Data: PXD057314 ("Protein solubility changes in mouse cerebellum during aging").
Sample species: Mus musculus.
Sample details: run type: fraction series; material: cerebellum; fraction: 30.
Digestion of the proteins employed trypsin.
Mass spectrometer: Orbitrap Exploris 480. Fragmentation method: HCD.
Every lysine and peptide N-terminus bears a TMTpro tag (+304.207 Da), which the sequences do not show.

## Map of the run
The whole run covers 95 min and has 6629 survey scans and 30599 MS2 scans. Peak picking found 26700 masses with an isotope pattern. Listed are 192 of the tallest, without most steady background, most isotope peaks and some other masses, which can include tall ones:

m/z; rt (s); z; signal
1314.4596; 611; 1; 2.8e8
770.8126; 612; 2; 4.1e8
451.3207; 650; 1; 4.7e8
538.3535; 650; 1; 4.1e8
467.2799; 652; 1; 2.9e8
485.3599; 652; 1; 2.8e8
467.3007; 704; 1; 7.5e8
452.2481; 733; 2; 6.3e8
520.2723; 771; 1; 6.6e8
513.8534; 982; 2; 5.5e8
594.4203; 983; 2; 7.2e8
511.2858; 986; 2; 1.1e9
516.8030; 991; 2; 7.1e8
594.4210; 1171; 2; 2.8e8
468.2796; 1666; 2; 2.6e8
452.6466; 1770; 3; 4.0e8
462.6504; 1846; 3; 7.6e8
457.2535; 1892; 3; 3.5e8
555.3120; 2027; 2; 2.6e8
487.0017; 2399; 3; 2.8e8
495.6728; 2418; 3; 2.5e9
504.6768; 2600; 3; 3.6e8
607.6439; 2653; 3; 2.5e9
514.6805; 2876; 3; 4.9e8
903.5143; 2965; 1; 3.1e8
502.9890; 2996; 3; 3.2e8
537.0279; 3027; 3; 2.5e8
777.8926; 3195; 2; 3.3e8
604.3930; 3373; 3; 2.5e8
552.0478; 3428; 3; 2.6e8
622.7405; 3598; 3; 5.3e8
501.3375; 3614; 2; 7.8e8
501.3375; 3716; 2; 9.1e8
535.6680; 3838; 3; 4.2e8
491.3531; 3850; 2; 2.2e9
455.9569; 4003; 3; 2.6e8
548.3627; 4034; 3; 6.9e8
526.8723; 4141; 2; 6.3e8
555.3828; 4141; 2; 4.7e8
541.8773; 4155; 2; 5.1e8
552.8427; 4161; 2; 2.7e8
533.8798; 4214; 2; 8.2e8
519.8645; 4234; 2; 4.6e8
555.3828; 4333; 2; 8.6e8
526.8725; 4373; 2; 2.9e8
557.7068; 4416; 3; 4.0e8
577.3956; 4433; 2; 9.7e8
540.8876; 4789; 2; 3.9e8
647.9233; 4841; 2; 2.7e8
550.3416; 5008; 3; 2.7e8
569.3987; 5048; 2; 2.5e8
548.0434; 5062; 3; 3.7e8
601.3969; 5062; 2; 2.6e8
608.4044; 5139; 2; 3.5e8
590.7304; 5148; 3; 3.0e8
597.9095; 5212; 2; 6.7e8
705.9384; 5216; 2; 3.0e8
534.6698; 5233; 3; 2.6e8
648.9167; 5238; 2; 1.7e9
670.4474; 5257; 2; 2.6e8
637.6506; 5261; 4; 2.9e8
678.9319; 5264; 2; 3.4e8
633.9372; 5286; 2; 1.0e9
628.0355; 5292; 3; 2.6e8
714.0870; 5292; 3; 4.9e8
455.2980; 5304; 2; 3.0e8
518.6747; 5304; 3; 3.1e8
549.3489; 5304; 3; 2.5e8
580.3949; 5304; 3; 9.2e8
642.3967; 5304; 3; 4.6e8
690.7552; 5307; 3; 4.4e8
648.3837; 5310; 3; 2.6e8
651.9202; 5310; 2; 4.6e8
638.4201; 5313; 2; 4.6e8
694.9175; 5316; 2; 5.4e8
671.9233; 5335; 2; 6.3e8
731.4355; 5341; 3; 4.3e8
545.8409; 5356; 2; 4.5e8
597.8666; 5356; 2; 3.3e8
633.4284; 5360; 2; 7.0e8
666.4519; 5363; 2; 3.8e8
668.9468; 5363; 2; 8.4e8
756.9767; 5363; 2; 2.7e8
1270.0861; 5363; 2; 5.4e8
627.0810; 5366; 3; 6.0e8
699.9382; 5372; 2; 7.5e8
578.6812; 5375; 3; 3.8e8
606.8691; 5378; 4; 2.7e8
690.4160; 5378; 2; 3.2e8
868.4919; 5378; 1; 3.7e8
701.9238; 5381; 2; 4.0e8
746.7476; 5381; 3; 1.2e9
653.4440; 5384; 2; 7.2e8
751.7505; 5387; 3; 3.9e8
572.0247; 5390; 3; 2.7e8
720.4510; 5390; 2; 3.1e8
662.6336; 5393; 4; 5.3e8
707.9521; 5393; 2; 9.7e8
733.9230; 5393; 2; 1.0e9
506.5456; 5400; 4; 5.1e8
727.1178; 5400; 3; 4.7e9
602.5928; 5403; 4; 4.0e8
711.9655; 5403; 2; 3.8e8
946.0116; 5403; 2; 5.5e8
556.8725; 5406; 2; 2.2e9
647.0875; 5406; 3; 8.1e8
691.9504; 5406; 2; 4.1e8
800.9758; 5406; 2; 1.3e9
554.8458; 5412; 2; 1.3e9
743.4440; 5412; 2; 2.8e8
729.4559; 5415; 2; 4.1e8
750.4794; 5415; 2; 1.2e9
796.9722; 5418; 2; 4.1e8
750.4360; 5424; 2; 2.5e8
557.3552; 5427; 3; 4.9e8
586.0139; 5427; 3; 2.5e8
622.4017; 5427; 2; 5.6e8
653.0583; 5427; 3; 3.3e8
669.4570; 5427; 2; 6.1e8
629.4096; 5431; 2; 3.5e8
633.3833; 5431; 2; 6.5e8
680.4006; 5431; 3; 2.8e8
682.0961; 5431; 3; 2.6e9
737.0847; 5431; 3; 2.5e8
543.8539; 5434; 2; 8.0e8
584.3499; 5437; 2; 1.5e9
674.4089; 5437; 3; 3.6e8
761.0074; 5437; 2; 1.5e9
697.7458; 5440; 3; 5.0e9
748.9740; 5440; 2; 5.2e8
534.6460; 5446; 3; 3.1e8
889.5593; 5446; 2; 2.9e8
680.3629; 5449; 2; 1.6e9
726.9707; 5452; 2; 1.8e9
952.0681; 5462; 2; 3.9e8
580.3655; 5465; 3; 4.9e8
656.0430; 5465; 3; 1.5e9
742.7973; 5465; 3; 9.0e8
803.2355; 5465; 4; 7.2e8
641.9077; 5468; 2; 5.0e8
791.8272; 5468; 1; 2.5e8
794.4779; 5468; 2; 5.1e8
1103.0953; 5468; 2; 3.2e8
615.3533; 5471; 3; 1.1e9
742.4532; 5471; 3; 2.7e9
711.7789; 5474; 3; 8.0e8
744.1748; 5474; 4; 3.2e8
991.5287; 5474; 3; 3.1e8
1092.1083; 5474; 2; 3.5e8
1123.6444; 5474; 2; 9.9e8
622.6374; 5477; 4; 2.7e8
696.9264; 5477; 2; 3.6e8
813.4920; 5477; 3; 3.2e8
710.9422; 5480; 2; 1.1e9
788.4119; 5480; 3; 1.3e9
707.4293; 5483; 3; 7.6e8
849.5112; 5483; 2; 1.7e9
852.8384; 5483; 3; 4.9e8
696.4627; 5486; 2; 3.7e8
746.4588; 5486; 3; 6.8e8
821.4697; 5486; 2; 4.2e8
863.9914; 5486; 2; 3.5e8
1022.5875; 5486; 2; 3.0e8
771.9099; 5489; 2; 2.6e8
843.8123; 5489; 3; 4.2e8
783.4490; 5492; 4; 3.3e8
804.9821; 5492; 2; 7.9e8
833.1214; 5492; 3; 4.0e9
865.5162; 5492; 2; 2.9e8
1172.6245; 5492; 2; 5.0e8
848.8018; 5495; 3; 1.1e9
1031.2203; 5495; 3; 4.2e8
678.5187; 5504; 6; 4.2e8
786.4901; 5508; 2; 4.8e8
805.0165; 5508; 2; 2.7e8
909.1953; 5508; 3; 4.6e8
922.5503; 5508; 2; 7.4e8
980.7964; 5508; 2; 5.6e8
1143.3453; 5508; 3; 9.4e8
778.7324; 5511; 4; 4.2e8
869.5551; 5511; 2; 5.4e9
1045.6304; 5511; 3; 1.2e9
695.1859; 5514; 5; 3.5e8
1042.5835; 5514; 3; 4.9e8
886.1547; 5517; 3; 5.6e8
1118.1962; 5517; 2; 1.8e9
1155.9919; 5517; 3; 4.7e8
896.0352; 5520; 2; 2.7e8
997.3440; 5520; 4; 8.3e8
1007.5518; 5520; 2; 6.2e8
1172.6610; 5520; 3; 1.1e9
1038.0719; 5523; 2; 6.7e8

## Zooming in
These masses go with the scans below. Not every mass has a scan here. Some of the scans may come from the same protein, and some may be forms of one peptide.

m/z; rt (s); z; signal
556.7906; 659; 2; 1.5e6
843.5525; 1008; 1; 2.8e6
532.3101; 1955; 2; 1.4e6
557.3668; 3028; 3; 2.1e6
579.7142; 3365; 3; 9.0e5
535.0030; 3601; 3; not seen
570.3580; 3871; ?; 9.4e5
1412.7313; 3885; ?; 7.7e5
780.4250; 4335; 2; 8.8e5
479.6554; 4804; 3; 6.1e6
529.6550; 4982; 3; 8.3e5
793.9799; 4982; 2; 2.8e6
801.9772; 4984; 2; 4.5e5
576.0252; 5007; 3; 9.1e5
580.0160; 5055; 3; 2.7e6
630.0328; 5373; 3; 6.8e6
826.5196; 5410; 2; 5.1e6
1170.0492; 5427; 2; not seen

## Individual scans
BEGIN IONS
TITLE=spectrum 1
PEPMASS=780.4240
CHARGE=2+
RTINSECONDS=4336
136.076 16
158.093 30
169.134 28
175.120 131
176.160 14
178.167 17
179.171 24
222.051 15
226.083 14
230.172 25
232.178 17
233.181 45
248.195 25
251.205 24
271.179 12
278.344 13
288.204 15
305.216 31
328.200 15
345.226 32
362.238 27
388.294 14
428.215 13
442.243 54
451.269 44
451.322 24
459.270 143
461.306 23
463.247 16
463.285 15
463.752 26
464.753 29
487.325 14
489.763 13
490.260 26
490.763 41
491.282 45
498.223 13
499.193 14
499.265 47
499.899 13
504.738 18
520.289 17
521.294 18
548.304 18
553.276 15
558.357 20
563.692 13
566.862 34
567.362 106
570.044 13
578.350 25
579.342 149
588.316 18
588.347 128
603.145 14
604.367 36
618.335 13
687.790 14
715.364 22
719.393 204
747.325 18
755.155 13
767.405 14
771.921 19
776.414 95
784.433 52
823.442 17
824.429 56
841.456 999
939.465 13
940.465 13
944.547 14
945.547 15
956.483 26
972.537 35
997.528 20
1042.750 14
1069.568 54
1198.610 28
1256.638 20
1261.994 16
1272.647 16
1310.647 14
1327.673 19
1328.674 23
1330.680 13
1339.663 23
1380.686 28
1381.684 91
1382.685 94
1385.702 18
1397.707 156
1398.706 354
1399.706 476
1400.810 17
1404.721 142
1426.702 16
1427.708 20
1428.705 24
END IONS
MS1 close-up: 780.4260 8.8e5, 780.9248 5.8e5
Possible peptides:
1. GELDGPVENGLR	secure, 99%
Annotated peaks: 158.093 y_1-NH3, 175.120 y_1, 271.179 y_2-NH3, 288.204 y_2, 305.216 cleaved tag, 328.200 y_3-NH3, 345.226 y_3, 362.238 b_1, 442.243 y_4-NH3, 459.270 y_4, 463.285 a_2, 491.282 b_2, 588.316 y_5, 604.367 b_3, 719.393 b_4, 767.405 y_7-NH3, 776.414 b_5, 784.433 y_7, 823.442 y_8-H2O, 824.429 y_8-NH3, 841.456 y_8, 939.465 y_9-NH3, 940.465 y_9-NH3 isotope, 944.547 a_7, 945.547 a_7 isotope, 956.483 y_9, 972.537 b_7, 1069.568 y_10, 1198.610 y_11, 1272.647 b_10

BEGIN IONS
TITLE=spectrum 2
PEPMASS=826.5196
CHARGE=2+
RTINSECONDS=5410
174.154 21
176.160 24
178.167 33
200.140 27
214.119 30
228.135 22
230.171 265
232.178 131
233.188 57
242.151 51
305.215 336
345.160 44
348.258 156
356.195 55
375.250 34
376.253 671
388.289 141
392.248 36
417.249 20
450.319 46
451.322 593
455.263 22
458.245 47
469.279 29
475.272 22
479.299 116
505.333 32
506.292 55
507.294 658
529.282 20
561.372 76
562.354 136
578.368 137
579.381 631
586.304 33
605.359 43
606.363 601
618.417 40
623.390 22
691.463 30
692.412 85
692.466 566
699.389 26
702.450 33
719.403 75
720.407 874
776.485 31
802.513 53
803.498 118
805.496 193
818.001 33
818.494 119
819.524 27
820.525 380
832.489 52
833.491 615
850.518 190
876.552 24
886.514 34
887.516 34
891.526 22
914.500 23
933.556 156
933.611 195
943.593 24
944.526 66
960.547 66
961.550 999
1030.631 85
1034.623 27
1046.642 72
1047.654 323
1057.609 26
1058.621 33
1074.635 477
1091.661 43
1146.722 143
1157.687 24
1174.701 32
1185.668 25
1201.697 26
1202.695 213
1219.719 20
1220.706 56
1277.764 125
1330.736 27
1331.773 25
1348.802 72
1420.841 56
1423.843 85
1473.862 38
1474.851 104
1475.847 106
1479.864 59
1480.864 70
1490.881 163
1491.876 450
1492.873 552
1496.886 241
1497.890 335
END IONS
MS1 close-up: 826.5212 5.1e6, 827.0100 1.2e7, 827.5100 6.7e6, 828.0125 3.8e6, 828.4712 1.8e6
Possible peptides:
1. SLLTGPSLQK	favoured, 75%
Annotated peaks: 305.215 cleaved tag, 392.248 b_1, 451.322 y_1, 505.333 b_2, 561.372 y_2-H2O, 562.354 y_2-NH3, 579.381 y_2, 618.417 b_3, 692.466 y_3, 776.485 b_5, 818.001 p-NH3^2, 876.552 y_5, 1034.623 y_7

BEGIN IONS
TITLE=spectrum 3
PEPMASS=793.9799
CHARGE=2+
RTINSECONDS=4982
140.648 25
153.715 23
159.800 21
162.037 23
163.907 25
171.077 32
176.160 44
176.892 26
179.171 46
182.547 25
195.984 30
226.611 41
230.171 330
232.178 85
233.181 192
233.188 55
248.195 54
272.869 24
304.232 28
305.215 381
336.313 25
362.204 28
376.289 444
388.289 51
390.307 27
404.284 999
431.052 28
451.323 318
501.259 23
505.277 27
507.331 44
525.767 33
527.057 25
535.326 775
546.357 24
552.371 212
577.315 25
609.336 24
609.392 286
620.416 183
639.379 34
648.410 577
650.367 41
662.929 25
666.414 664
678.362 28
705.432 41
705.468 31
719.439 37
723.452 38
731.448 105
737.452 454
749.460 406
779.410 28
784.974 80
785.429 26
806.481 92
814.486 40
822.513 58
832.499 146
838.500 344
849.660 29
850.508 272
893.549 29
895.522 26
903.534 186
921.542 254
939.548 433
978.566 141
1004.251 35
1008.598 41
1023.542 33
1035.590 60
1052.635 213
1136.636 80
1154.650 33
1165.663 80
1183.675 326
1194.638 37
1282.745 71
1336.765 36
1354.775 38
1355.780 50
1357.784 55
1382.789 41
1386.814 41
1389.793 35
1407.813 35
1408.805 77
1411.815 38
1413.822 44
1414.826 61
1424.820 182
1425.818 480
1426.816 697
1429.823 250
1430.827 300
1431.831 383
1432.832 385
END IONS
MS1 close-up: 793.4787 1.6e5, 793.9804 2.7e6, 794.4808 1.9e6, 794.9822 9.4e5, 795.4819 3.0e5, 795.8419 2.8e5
Possible peptides:
1. VMLTTAGGTK	secure, 99%
Annotated peaks: 305.215 cleaved tag, 376.289 a_1, 404.284 b_1, 451.323 y_1, 507.331 a_2, 535.326 b_2, 552.371 y_2, 609.392 y_3, 620.416 a_3, 648.410 b_3, 666.414 y_4, 719.439 y_5-H2O, 731.448 b_4-H2O, 737.452 y_5, 749.460 b_4, 784.974 p-H2O^2, 822.513 a_5, 832.499 b_5-H2O, 838.500 y_6, 850.508 b_5, 893.549 a_6, 903.534 b_6-H2O, 921.542 b_6, 939.548 y_7, 978.566 b_7, 1035.590 b_8, 1052.635 y_8, 1136.636 b_9, 1165.663 y_9-H2O, 1183.675 y_9

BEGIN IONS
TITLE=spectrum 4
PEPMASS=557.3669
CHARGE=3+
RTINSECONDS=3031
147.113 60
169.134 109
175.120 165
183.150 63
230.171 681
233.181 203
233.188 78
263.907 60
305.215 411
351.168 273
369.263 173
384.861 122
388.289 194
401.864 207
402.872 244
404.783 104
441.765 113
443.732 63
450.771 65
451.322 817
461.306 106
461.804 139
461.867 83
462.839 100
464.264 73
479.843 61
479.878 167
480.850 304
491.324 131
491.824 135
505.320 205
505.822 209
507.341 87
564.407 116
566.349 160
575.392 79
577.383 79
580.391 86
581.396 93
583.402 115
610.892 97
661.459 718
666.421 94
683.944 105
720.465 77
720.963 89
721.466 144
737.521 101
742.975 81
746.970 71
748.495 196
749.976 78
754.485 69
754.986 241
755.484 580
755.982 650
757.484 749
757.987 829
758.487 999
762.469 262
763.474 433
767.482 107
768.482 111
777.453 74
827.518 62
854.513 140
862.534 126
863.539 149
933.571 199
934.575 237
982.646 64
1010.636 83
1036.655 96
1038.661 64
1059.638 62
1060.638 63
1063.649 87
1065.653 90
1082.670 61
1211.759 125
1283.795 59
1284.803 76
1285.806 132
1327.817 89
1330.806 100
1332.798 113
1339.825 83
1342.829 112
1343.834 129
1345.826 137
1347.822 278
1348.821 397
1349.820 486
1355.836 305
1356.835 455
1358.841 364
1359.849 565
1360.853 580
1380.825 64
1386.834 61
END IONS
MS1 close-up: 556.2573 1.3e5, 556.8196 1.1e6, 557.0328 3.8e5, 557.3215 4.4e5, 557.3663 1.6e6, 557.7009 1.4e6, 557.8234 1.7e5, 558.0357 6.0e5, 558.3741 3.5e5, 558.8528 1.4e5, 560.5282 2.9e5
Possible peptides:
1. KANSPLK	probable, 90%
Annotated peaks: 305.215 cleaved tag, 369.263 b_1^2, 404.783 b_2^2, 451.322 y_1, 461.804 b_3^2, 505.320 b_4^2, 505.822 b_4^2 isotope, 564.407 y_2, 661.459 y_3, 737.521 b_1, 748.495 y_4, 862.534 y_5, 933.571 y_6

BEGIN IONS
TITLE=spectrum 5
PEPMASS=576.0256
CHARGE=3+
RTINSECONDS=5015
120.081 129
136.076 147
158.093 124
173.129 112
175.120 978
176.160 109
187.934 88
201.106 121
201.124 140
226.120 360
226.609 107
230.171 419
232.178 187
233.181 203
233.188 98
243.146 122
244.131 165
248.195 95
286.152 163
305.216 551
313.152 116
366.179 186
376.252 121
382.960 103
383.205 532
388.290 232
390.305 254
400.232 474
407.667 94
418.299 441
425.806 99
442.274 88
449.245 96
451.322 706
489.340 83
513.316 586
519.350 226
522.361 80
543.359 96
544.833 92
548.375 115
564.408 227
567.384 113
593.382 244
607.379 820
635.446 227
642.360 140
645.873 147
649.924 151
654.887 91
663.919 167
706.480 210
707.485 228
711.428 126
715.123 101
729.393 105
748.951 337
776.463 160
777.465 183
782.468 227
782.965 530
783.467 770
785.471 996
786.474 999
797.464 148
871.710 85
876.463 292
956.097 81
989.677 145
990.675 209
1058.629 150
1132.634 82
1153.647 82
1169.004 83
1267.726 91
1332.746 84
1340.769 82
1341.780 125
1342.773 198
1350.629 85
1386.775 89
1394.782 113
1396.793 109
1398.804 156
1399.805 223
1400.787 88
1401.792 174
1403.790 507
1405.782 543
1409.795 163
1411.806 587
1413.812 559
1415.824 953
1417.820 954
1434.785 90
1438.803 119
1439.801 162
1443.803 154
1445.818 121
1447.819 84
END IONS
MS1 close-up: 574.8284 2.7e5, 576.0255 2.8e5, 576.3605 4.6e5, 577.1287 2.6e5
Possible peptides:
1. LKFSEIPQR	secure, 99%
Annotated peaks: 120.081 imm(F), 158.093 y_1-NH3, 175.120 y_1, 286.152 y_2-NH3, 305.216 cleaved tag, 383.205 y_3-NH3, 390.305 a_1, 400.232 y_3, 418.299 b_1, 425.806 b_2^2, 513.316 y_4, 607.379 b_5^2, 642.360 y_5, 654.887 y_8^2, 663.919 b_6^2, 729.393 y_6, 876.463 y_7

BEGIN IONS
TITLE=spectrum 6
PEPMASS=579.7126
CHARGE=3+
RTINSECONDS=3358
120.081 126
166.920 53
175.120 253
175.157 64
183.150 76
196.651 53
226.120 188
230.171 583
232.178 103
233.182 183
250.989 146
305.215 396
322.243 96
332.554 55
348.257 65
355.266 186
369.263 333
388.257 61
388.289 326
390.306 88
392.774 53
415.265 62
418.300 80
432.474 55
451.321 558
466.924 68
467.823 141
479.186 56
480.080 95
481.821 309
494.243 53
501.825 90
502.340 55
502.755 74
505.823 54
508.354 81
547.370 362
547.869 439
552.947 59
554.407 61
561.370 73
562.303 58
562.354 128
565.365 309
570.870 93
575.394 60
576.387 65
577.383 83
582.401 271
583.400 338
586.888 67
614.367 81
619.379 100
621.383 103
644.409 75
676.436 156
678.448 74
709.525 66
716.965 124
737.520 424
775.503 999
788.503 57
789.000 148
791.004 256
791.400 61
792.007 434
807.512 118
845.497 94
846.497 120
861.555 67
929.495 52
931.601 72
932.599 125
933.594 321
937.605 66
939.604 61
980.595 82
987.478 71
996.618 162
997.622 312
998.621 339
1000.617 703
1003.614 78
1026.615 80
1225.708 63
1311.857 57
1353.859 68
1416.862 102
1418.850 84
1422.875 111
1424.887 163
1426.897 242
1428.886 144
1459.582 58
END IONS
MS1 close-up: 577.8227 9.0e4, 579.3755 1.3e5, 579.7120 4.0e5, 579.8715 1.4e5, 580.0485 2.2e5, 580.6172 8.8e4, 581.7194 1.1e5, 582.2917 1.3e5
Possible peptides:
1. KPQPLNK	probable, 95%
Annotated peaks: 305.215 cleaved tag, 369.263 b_1^2, 388.257 y_4^2, 451.321 y_1, 481.821 b_3^2, 565.365 y_2, 586.888 b_5^2, 678.448 y_3, 709.525 a_1, 737.520 b_1, 775.503 y_4, 1000.617 y_6

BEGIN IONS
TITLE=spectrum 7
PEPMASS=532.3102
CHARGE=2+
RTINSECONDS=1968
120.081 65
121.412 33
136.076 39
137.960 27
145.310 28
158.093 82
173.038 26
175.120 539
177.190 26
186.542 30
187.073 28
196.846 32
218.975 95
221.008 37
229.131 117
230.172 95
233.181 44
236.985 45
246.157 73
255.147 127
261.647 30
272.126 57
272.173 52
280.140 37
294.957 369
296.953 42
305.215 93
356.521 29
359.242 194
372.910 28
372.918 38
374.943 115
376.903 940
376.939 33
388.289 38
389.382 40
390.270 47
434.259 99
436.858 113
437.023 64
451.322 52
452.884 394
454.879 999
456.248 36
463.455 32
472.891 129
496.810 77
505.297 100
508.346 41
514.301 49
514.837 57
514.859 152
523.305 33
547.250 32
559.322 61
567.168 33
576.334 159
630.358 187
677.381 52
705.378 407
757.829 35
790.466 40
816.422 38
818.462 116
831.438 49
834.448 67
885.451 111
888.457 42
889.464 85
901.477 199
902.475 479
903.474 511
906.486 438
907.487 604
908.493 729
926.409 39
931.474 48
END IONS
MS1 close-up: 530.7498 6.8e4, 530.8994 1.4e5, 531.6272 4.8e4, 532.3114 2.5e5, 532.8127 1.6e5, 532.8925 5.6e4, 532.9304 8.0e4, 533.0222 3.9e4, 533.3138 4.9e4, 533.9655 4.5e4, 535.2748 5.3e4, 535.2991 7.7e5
Possible peptides:
1. EAAELAR	probable, 95%
Annotated peaks: 158.093 y_1-NH3, 175.120 y_1, 229.131 y_2-NH3, 246.157 y_2, 272.126 int(AAE), 305.215 cleaved tag, 359.242 y_3, 434.259 b_1, 505.297 b_2, 523.305 p-H2O^2, 559.322 y_5, 576.334 b_3, 630.358 y_6, 677.381 a_4, 705.378 b_4, 790.466 a_5, 818.462 b_5

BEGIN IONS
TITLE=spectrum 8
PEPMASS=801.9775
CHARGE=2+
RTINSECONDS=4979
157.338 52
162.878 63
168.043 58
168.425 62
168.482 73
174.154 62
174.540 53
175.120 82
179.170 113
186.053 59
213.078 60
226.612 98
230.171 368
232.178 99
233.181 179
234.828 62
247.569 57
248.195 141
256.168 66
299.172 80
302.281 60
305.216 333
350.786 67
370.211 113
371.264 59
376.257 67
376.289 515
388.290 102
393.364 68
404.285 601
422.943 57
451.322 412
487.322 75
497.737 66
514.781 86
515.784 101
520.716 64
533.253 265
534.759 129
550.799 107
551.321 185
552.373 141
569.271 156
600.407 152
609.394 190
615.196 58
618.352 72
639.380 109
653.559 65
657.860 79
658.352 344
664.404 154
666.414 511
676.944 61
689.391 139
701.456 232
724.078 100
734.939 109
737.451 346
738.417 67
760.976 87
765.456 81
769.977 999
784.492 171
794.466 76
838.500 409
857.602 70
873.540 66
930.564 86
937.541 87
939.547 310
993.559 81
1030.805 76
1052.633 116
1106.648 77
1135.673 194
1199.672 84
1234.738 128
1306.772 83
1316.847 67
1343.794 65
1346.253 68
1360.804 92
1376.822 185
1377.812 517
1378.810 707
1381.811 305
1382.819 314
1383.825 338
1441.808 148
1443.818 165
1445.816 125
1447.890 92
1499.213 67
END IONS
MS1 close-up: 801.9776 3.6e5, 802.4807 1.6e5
Relative to scan 3, the neutral mass is about 16.00 Da heavier. The peaks in common include scan 3's y_1, y_2, y_3, y_4, y_5, y_6, y_7 and y_8. Moved by the same mass: scan 3's b_2 to 551.321, b_3 to 664.404, b_4 to 765.456, b_6 to 937.541, y_9 to 1199.672.
Possible peptides:
1. VM[Oxidation]LTTAGGTK	secure, 99%
Annotated peaks: 305.216 cleaved tag, 376.289 a_1, 404.285 b_1, 451.322 y_1, 487.322 b_2-CH4SO, 551.321 b_2, 552.373 y_2, 600.407 b_3-CH4SO, 609.394 y_3, 664.404 b_3, 666.414 y_4, 701.456 b_4-CH4SO, 737.451 y_5, 765.456 b_4, 769.977 p-CH4SO^2, 838.500 y_6, 873.540 b_6-CH4SO, 930.564 b_7-CH4SO, 937.541 b_6, 939.547 y_7, 1052.633 y_8, 1135.673 y_9-CH4SO, 1199.672 y_9

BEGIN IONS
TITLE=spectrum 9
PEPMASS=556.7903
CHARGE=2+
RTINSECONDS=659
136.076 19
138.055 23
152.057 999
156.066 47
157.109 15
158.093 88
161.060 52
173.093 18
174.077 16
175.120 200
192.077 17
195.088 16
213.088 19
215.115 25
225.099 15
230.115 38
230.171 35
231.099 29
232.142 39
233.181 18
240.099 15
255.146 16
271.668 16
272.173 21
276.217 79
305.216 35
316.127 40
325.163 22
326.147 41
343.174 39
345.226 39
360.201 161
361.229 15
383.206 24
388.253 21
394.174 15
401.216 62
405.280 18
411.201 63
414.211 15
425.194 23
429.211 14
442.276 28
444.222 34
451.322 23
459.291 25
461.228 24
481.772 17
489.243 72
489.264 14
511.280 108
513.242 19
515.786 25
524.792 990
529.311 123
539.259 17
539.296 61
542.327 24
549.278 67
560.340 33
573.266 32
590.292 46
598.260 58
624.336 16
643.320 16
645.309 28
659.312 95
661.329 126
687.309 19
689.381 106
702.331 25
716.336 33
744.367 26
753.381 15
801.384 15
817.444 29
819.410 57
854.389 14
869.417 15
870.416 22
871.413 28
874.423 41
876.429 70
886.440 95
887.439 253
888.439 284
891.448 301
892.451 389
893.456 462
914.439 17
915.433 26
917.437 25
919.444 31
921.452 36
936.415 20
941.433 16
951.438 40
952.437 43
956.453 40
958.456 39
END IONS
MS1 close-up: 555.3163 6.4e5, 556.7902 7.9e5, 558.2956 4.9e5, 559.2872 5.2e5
Possible peptides:
1. M[Oxidation]ATEQGR	probable, 90%
Annotated peaks: 157.109 y_1-H2O, 158.093 y_1-NH3, 175.120 y_1, 215.115 y_2-NH3, 232.142 y_2, 305.216 cleaved tag, 343.174 y_3-NH3, 360.201 y_3, 459.291 b_2-CH4SO, 489.243 y_4, 524.792 p-CH4SO^2, 560.340 b_3-CH4SO, 573.266 y_5-NH3, 590.292 y_5, 624.336 b_3, 643.320 y_6-H2O, 661.329 y_6, 689.381 b_4-CH4SO, 753.381 b_4, 817.444 b_5-CH4SO

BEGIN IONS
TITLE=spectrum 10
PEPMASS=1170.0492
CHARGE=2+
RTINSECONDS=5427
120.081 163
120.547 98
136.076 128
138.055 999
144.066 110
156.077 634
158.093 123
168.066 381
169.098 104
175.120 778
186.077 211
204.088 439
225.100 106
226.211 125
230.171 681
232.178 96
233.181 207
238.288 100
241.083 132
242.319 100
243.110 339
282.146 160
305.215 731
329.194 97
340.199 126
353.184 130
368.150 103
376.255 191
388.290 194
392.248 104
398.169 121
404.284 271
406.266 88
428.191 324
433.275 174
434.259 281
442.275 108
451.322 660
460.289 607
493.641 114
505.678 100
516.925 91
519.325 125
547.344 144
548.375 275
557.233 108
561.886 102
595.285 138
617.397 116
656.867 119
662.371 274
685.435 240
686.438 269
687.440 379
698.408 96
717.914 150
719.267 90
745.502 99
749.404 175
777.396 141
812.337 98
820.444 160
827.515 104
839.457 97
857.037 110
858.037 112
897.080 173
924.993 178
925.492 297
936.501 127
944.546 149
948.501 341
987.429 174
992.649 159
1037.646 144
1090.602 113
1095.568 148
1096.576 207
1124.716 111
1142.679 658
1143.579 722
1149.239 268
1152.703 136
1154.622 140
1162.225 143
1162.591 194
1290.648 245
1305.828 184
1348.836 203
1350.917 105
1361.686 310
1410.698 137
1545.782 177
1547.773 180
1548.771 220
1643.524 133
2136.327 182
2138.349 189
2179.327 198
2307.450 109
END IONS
Possible peptides:
1. ELDSAQFQEGLEMEGQSH	secure, 99%
Annotated peaks: 120.081 imm(F), 156.077 y_1, 225.100 y_2-H2O, 243.110 y_2, 305.215 cleaved tag, 406.266 a_1, 428.191 y_4, 434.259 b_1, 547.344 b_2, 557.233 y_5, 662.371 b_3, 749.404 b_4, 820.444 b_5, 948.501 b_6, 987.429 y_9, 1095.568 b_7

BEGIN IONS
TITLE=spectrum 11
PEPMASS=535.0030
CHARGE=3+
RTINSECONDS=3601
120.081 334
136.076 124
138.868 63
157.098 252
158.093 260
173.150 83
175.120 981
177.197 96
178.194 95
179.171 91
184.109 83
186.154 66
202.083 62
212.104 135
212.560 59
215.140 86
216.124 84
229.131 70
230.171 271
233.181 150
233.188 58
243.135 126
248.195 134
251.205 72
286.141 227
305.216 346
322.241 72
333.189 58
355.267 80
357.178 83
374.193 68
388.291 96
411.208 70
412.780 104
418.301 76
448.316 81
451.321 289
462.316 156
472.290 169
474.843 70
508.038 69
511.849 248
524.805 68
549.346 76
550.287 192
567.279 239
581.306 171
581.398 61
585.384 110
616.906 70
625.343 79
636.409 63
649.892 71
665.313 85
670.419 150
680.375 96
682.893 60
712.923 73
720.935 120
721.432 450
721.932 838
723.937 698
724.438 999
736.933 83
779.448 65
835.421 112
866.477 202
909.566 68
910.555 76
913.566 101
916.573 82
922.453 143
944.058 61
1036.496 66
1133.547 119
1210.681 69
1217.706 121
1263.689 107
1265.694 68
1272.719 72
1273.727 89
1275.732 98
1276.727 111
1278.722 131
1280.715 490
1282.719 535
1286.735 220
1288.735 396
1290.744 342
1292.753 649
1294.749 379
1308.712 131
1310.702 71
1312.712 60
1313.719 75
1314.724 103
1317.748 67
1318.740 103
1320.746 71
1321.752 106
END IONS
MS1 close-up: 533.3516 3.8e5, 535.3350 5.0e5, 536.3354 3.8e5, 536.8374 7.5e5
Possible peptides:
1. KSVVFTSAR	secure, 99%
Annotated peaks: 120.081 imm(F), 158.093 y_1-NH3, 175.120 y_1, 229.131 y_2-NH3, 305.216 cleaved tag, 333.189 y_3, 412.780 b_2^2, 462.316 b_3^2, 511.849 b_4^2, 581.306 y_5, 585.384 b_5^2, 670.419 b_7-H2O^2, 680.375 y_6, 779.448 y_7, 866.477 y_8

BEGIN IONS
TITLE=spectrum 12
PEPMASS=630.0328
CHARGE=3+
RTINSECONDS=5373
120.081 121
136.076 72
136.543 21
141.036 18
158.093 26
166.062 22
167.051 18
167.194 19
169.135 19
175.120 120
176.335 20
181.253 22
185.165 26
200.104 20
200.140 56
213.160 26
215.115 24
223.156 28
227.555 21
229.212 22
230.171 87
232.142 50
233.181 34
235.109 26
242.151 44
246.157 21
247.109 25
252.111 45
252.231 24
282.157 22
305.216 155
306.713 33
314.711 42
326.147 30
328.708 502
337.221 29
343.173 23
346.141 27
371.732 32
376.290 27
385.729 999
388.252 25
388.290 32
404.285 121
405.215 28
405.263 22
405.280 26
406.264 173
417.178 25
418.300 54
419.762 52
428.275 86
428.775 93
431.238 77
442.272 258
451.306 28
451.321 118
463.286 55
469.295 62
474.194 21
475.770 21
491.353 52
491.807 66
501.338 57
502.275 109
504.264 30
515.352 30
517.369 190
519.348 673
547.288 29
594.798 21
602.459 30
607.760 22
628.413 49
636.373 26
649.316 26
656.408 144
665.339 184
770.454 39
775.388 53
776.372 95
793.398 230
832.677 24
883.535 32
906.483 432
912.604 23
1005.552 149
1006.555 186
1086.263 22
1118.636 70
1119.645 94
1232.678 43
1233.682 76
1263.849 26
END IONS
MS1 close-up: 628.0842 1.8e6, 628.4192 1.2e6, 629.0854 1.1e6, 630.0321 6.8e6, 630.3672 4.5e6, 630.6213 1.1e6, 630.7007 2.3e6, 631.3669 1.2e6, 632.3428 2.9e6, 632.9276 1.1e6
Possible peptides:
1. TLHNLVIQYAAQGR	secure, 99%
Annotated peaks: 136.076 imm(Y), 158.093 y_1-NH3, 175.120 y_1, 185.165 int(LV-CO), 200.104 int(AQ), 213.160 int(LV), 215.115 y_2-NH3, 232.142 y_2, 235.109 int(YA), 242.151 int(IQ), 252.111 int(HN), 305.216 cleaved tag, 328.708 b_3^2, 343.173 y_3-NH3, 385.729 b_4^2, 405.215 int(IQY), 406.264 b_1, 431.238 y_4, 442.272 b_5^2, 491.353 a_2, 491.807 b_6^2, 501.338 b_2-H2O, 502.275 y_5, 519.348 b_2, 628.413 a_3, 656.408 b_3, 665.339 y_6, 770.454 b_4, 776.372 y_7-NH3, 793.398 y_7, 883.535 b_5, 906.483 y_8, 1005.552 y_9, 1006.555 y_9 isotope, 1118.636 y_10, 1119.645 y_10 isotope, 1232.678 y_11

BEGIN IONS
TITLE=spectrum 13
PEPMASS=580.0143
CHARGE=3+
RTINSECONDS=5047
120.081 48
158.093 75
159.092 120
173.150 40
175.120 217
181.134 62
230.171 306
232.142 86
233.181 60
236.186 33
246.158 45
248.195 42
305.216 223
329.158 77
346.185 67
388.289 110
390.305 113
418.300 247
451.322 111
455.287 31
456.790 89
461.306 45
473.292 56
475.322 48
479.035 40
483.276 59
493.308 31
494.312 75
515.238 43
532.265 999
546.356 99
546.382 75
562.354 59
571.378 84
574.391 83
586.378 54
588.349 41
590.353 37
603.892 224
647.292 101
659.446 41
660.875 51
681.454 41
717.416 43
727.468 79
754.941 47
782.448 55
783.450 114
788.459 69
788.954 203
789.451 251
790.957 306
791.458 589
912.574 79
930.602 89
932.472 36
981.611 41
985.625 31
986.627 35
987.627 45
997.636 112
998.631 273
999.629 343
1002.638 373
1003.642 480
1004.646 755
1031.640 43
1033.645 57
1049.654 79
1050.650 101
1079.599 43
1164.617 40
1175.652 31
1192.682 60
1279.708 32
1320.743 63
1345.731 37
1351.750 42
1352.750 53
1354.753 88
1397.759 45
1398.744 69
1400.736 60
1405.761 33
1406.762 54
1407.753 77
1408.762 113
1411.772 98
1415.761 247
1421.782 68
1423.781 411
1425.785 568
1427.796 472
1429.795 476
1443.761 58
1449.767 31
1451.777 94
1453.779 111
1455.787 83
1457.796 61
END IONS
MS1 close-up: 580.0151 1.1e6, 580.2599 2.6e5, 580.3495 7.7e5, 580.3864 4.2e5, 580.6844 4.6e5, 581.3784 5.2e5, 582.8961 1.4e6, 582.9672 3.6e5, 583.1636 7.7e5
Possible peptides:
1. IQLKDWNGR	secure, 99%
Annotated peaks: 158.093 y_1-NH3, 159.092 imm(W), 175.120 y_1, 232.142 y_2, 305.216 cleaved tag, 329.158 y_3-NH3, 346.185 y_3, 390.305 a_1, 418.300 b_1, 515.238 y_4-NH3, 532.265 y_4, 546.356 b_2, 546.382 b_4^2, 603.892 b_5^2, 647.292 y_5, 659.446 b_3, 660.875 y_8^2, 1079.599 y_6, 1175.652 y_7-NH3, 1192.682 y_7, 1320.743 y_8

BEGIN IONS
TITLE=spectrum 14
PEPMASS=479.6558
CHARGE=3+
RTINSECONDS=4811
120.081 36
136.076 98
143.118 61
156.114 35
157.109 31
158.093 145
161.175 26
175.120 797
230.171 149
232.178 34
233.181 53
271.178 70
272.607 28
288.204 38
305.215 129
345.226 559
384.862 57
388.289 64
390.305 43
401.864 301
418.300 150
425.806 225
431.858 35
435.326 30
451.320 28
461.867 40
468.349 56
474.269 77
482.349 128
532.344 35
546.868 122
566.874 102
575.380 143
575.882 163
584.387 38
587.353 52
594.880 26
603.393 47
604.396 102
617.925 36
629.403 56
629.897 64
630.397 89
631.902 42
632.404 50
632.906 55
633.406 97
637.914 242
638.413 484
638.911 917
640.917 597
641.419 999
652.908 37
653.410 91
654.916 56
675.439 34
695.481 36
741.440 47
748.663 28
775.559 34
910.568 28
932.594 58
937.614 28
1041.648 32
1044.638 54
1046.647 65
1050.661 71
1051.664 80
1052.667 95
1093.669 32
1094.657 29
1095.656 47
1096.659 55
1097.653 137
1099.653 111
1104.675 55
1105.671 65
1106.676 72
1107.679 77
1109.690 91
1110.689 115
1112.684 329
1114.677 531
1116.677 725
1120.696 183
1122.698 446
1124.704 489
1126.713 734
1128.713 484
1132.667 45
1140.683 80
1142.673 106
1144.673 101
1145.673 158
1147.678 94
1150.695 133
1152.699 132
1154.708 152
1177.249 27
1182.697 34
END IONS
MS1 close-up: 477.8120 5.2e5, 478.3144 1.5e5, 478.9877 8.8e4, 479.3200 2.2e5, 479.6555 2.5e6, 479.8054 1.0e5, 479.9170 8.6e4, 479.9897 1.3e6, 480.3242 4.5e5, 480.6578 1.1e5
Possible peptides:
1. LKLEGLR	secure, 99%
Annotated peaks: 157.109 y_1-H2O, 158.093 y_1-NH3, 175.120 y_1, 271.178 y_2-NH3, 288.204 y_2, 305.215 cleaved tag, 345.226 y_3, 390.305 a_1, 418.300 b_1, 425.806 b_2^2, 474.269 y_4, 482.349 b_3^2, 546.868 b_4^2, 575.380 b_5^2, 575.882 b_5^2 isotope, 587.353 y_5

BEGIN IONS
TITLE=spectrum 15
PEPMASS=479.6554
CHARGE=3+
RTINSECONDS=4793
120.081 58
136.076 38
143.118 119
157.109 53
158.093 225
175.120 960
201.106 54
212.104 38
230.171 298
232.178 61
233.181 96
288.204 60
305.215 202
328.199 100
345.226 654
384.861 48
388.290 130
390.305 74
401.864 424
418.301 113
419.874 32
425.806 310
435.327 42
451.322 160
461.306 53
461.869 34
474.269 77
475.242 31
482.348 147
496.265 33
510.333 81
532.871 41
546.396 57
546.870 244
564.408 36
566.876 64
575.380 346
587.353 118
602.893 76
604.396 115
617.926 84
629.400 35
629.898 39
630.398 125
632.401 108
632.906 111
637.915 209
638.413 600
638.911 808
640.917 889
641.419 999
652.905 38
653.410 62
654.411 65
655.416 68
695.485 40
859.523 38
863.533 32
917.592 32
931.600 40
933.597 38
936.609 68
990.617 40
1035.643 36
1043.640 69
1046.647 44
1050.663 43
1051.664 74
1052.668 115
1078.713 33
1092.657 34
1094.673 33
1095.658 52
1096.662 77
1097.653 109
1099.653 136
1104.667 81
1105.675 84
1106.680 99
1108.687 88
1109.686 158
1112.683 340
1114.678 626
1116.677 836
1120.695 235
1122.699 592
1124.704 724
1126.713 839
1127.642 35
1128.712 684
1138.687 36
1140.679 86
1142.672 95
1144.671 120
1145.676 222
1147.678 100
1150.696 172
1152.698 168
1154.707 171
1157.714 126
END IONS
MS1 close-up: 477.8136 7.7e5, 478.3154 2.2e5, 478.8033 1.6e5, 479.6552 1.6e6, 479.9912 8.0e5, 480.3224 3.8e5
The same precursor as scan 14 and at about the same time. The peaks in common include scan 14's b_3^2, b_4^2, b_5^2, y_1, y_2, y_3, y_4 and y_5.
Possible peptides:
1. LKLEGLR	secure, 99%
Annotated peaks: 157.109 y_1-H2O, 158.093 y_1-NH3, 175.120 y_1, 288.204 y_2, 305.215 cleaved tag, 328.199 y_3-NH3, 345.226 y_3, 390.305 a_1, 418.301 b_1, 425.806 b_2^2, 474.269 y_4, 482.348 b_3^2, 510.333 y_6^2, 546.870 b_4^2, 575.380 b_5^2, 587.353 y_5

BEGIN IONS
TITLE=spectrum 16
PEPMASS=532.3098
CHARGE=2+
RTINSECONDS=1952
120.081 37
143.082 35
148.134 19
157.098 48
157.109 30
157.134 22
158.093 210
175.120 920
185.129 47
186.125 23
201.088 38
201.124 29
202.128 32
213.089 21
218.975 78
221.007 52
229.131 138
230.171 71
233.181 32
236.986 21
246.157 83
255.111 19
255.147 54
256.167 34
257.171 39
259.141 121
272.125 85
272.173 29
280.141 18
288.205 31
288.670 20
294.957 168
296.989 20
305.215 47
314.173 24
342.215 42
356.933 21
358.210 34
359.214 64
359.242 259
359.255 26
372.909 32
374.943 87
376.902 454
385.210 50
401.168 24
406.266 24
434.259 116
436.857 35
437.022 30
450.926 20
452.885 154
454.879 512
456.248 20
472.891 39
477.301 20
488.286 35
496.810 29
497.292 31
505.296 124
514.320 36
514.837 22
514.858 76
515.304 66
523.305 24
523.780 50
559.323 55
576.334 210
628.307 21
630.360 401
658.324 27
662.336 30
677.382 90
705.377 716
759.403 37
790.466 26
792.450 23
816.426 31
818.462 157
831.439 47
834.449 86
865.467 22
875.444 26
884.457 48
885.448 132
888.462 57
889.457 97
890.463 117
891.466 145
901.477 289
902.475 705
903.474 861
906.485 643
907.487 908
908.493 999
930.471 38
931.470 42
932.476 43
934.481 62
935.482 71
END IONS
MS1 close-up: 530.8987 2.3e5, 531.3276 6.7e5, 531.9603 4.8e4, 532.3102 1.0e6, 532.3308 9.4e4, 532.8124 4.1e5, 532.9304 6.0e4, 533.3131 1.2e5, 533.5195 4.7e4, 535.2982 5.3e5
The same precursor as scan 7 and at about the same time. Recurring here: that scan's b_3, b_4, b_5, y_1, y_2, y_3, y_5 and y_6.
Possible peptides:
1. EAAELAR	probable, 95%
Annotated peaks: 157.109 y_1-H2O, 158.093 y_1-NH3, 175.120 y_1, 229.131 y_2-NH3, 246.157 y_2, 272.125 int(AAE), 305.215 cleaved tag, 314.173 int(AEL), 342.215 y_3-NH3, 359.242 y_3, 385.210 int(AAEL), 406.266 a_1, 434.259 b_1, 477.301 a_2, 488.286 y_4, 505.296 b_2, 523.305 p-H2O^2, 559.323 y_5, 576.334 b_3, 630.360 y_6, 677.382 a_4, 705.377 b_4, 790.466 a_5, 818.462 b_5

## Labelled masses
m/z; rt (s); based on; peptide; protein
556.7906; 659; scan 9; M[Oxidation]ATEQGR; Lta4h
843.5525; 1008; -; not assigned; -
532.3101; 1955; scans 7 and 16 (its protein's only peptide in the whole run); EAAELAR; Carns1 (rests on one peptide)
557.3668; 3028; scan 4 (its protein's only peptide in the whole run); KANSPLK; Vps39 (rests on one peptide)
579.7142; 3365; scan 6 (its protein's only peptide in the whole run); KPQPLNK; Bche (rests on one peptide)
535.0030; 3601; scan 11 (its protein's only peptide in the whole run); KSVVFTSAR; Ca14 (rests on one peptide)
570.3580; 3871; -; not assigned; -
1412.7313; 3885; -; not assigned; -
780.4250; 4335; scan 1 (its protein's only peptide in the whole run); GELDGPVENGLR; Ppp1r16b (rests on one peptide)
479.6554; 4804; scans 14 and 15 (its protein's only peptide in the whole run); LKLEGLR; Rps6ka4 (rests on one peptide)
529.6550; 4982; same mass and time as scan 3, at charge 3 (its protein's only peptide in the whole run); VMLTTAGGTK; Myo6 (rests on one peptide)
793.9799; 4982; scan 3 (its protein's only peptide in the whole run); VMLTTAGGTK; Myo6 (rests on one peptide)
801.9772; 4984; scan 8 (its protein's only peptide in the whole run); VM[Oxidation]LTTAGGTK; Myo6 (rests on one peptide)
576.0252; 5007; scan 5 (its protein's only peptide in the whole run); LKFSEIPQR; Smarcd3 (rests on one peptide)
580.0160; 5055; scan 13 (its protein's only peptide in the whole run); IQLKDWNGR; Fgg (rests on one peptide)
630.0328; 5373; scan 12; TLHNLVIQYAAQGR; Klc4
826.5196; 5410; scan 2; SLLTGPSLQK (uncertain); -
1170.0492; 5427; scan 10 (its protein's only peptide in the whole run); ELDSAQFQEGLEMEGQSH; Tmem63c (rests on one peptide)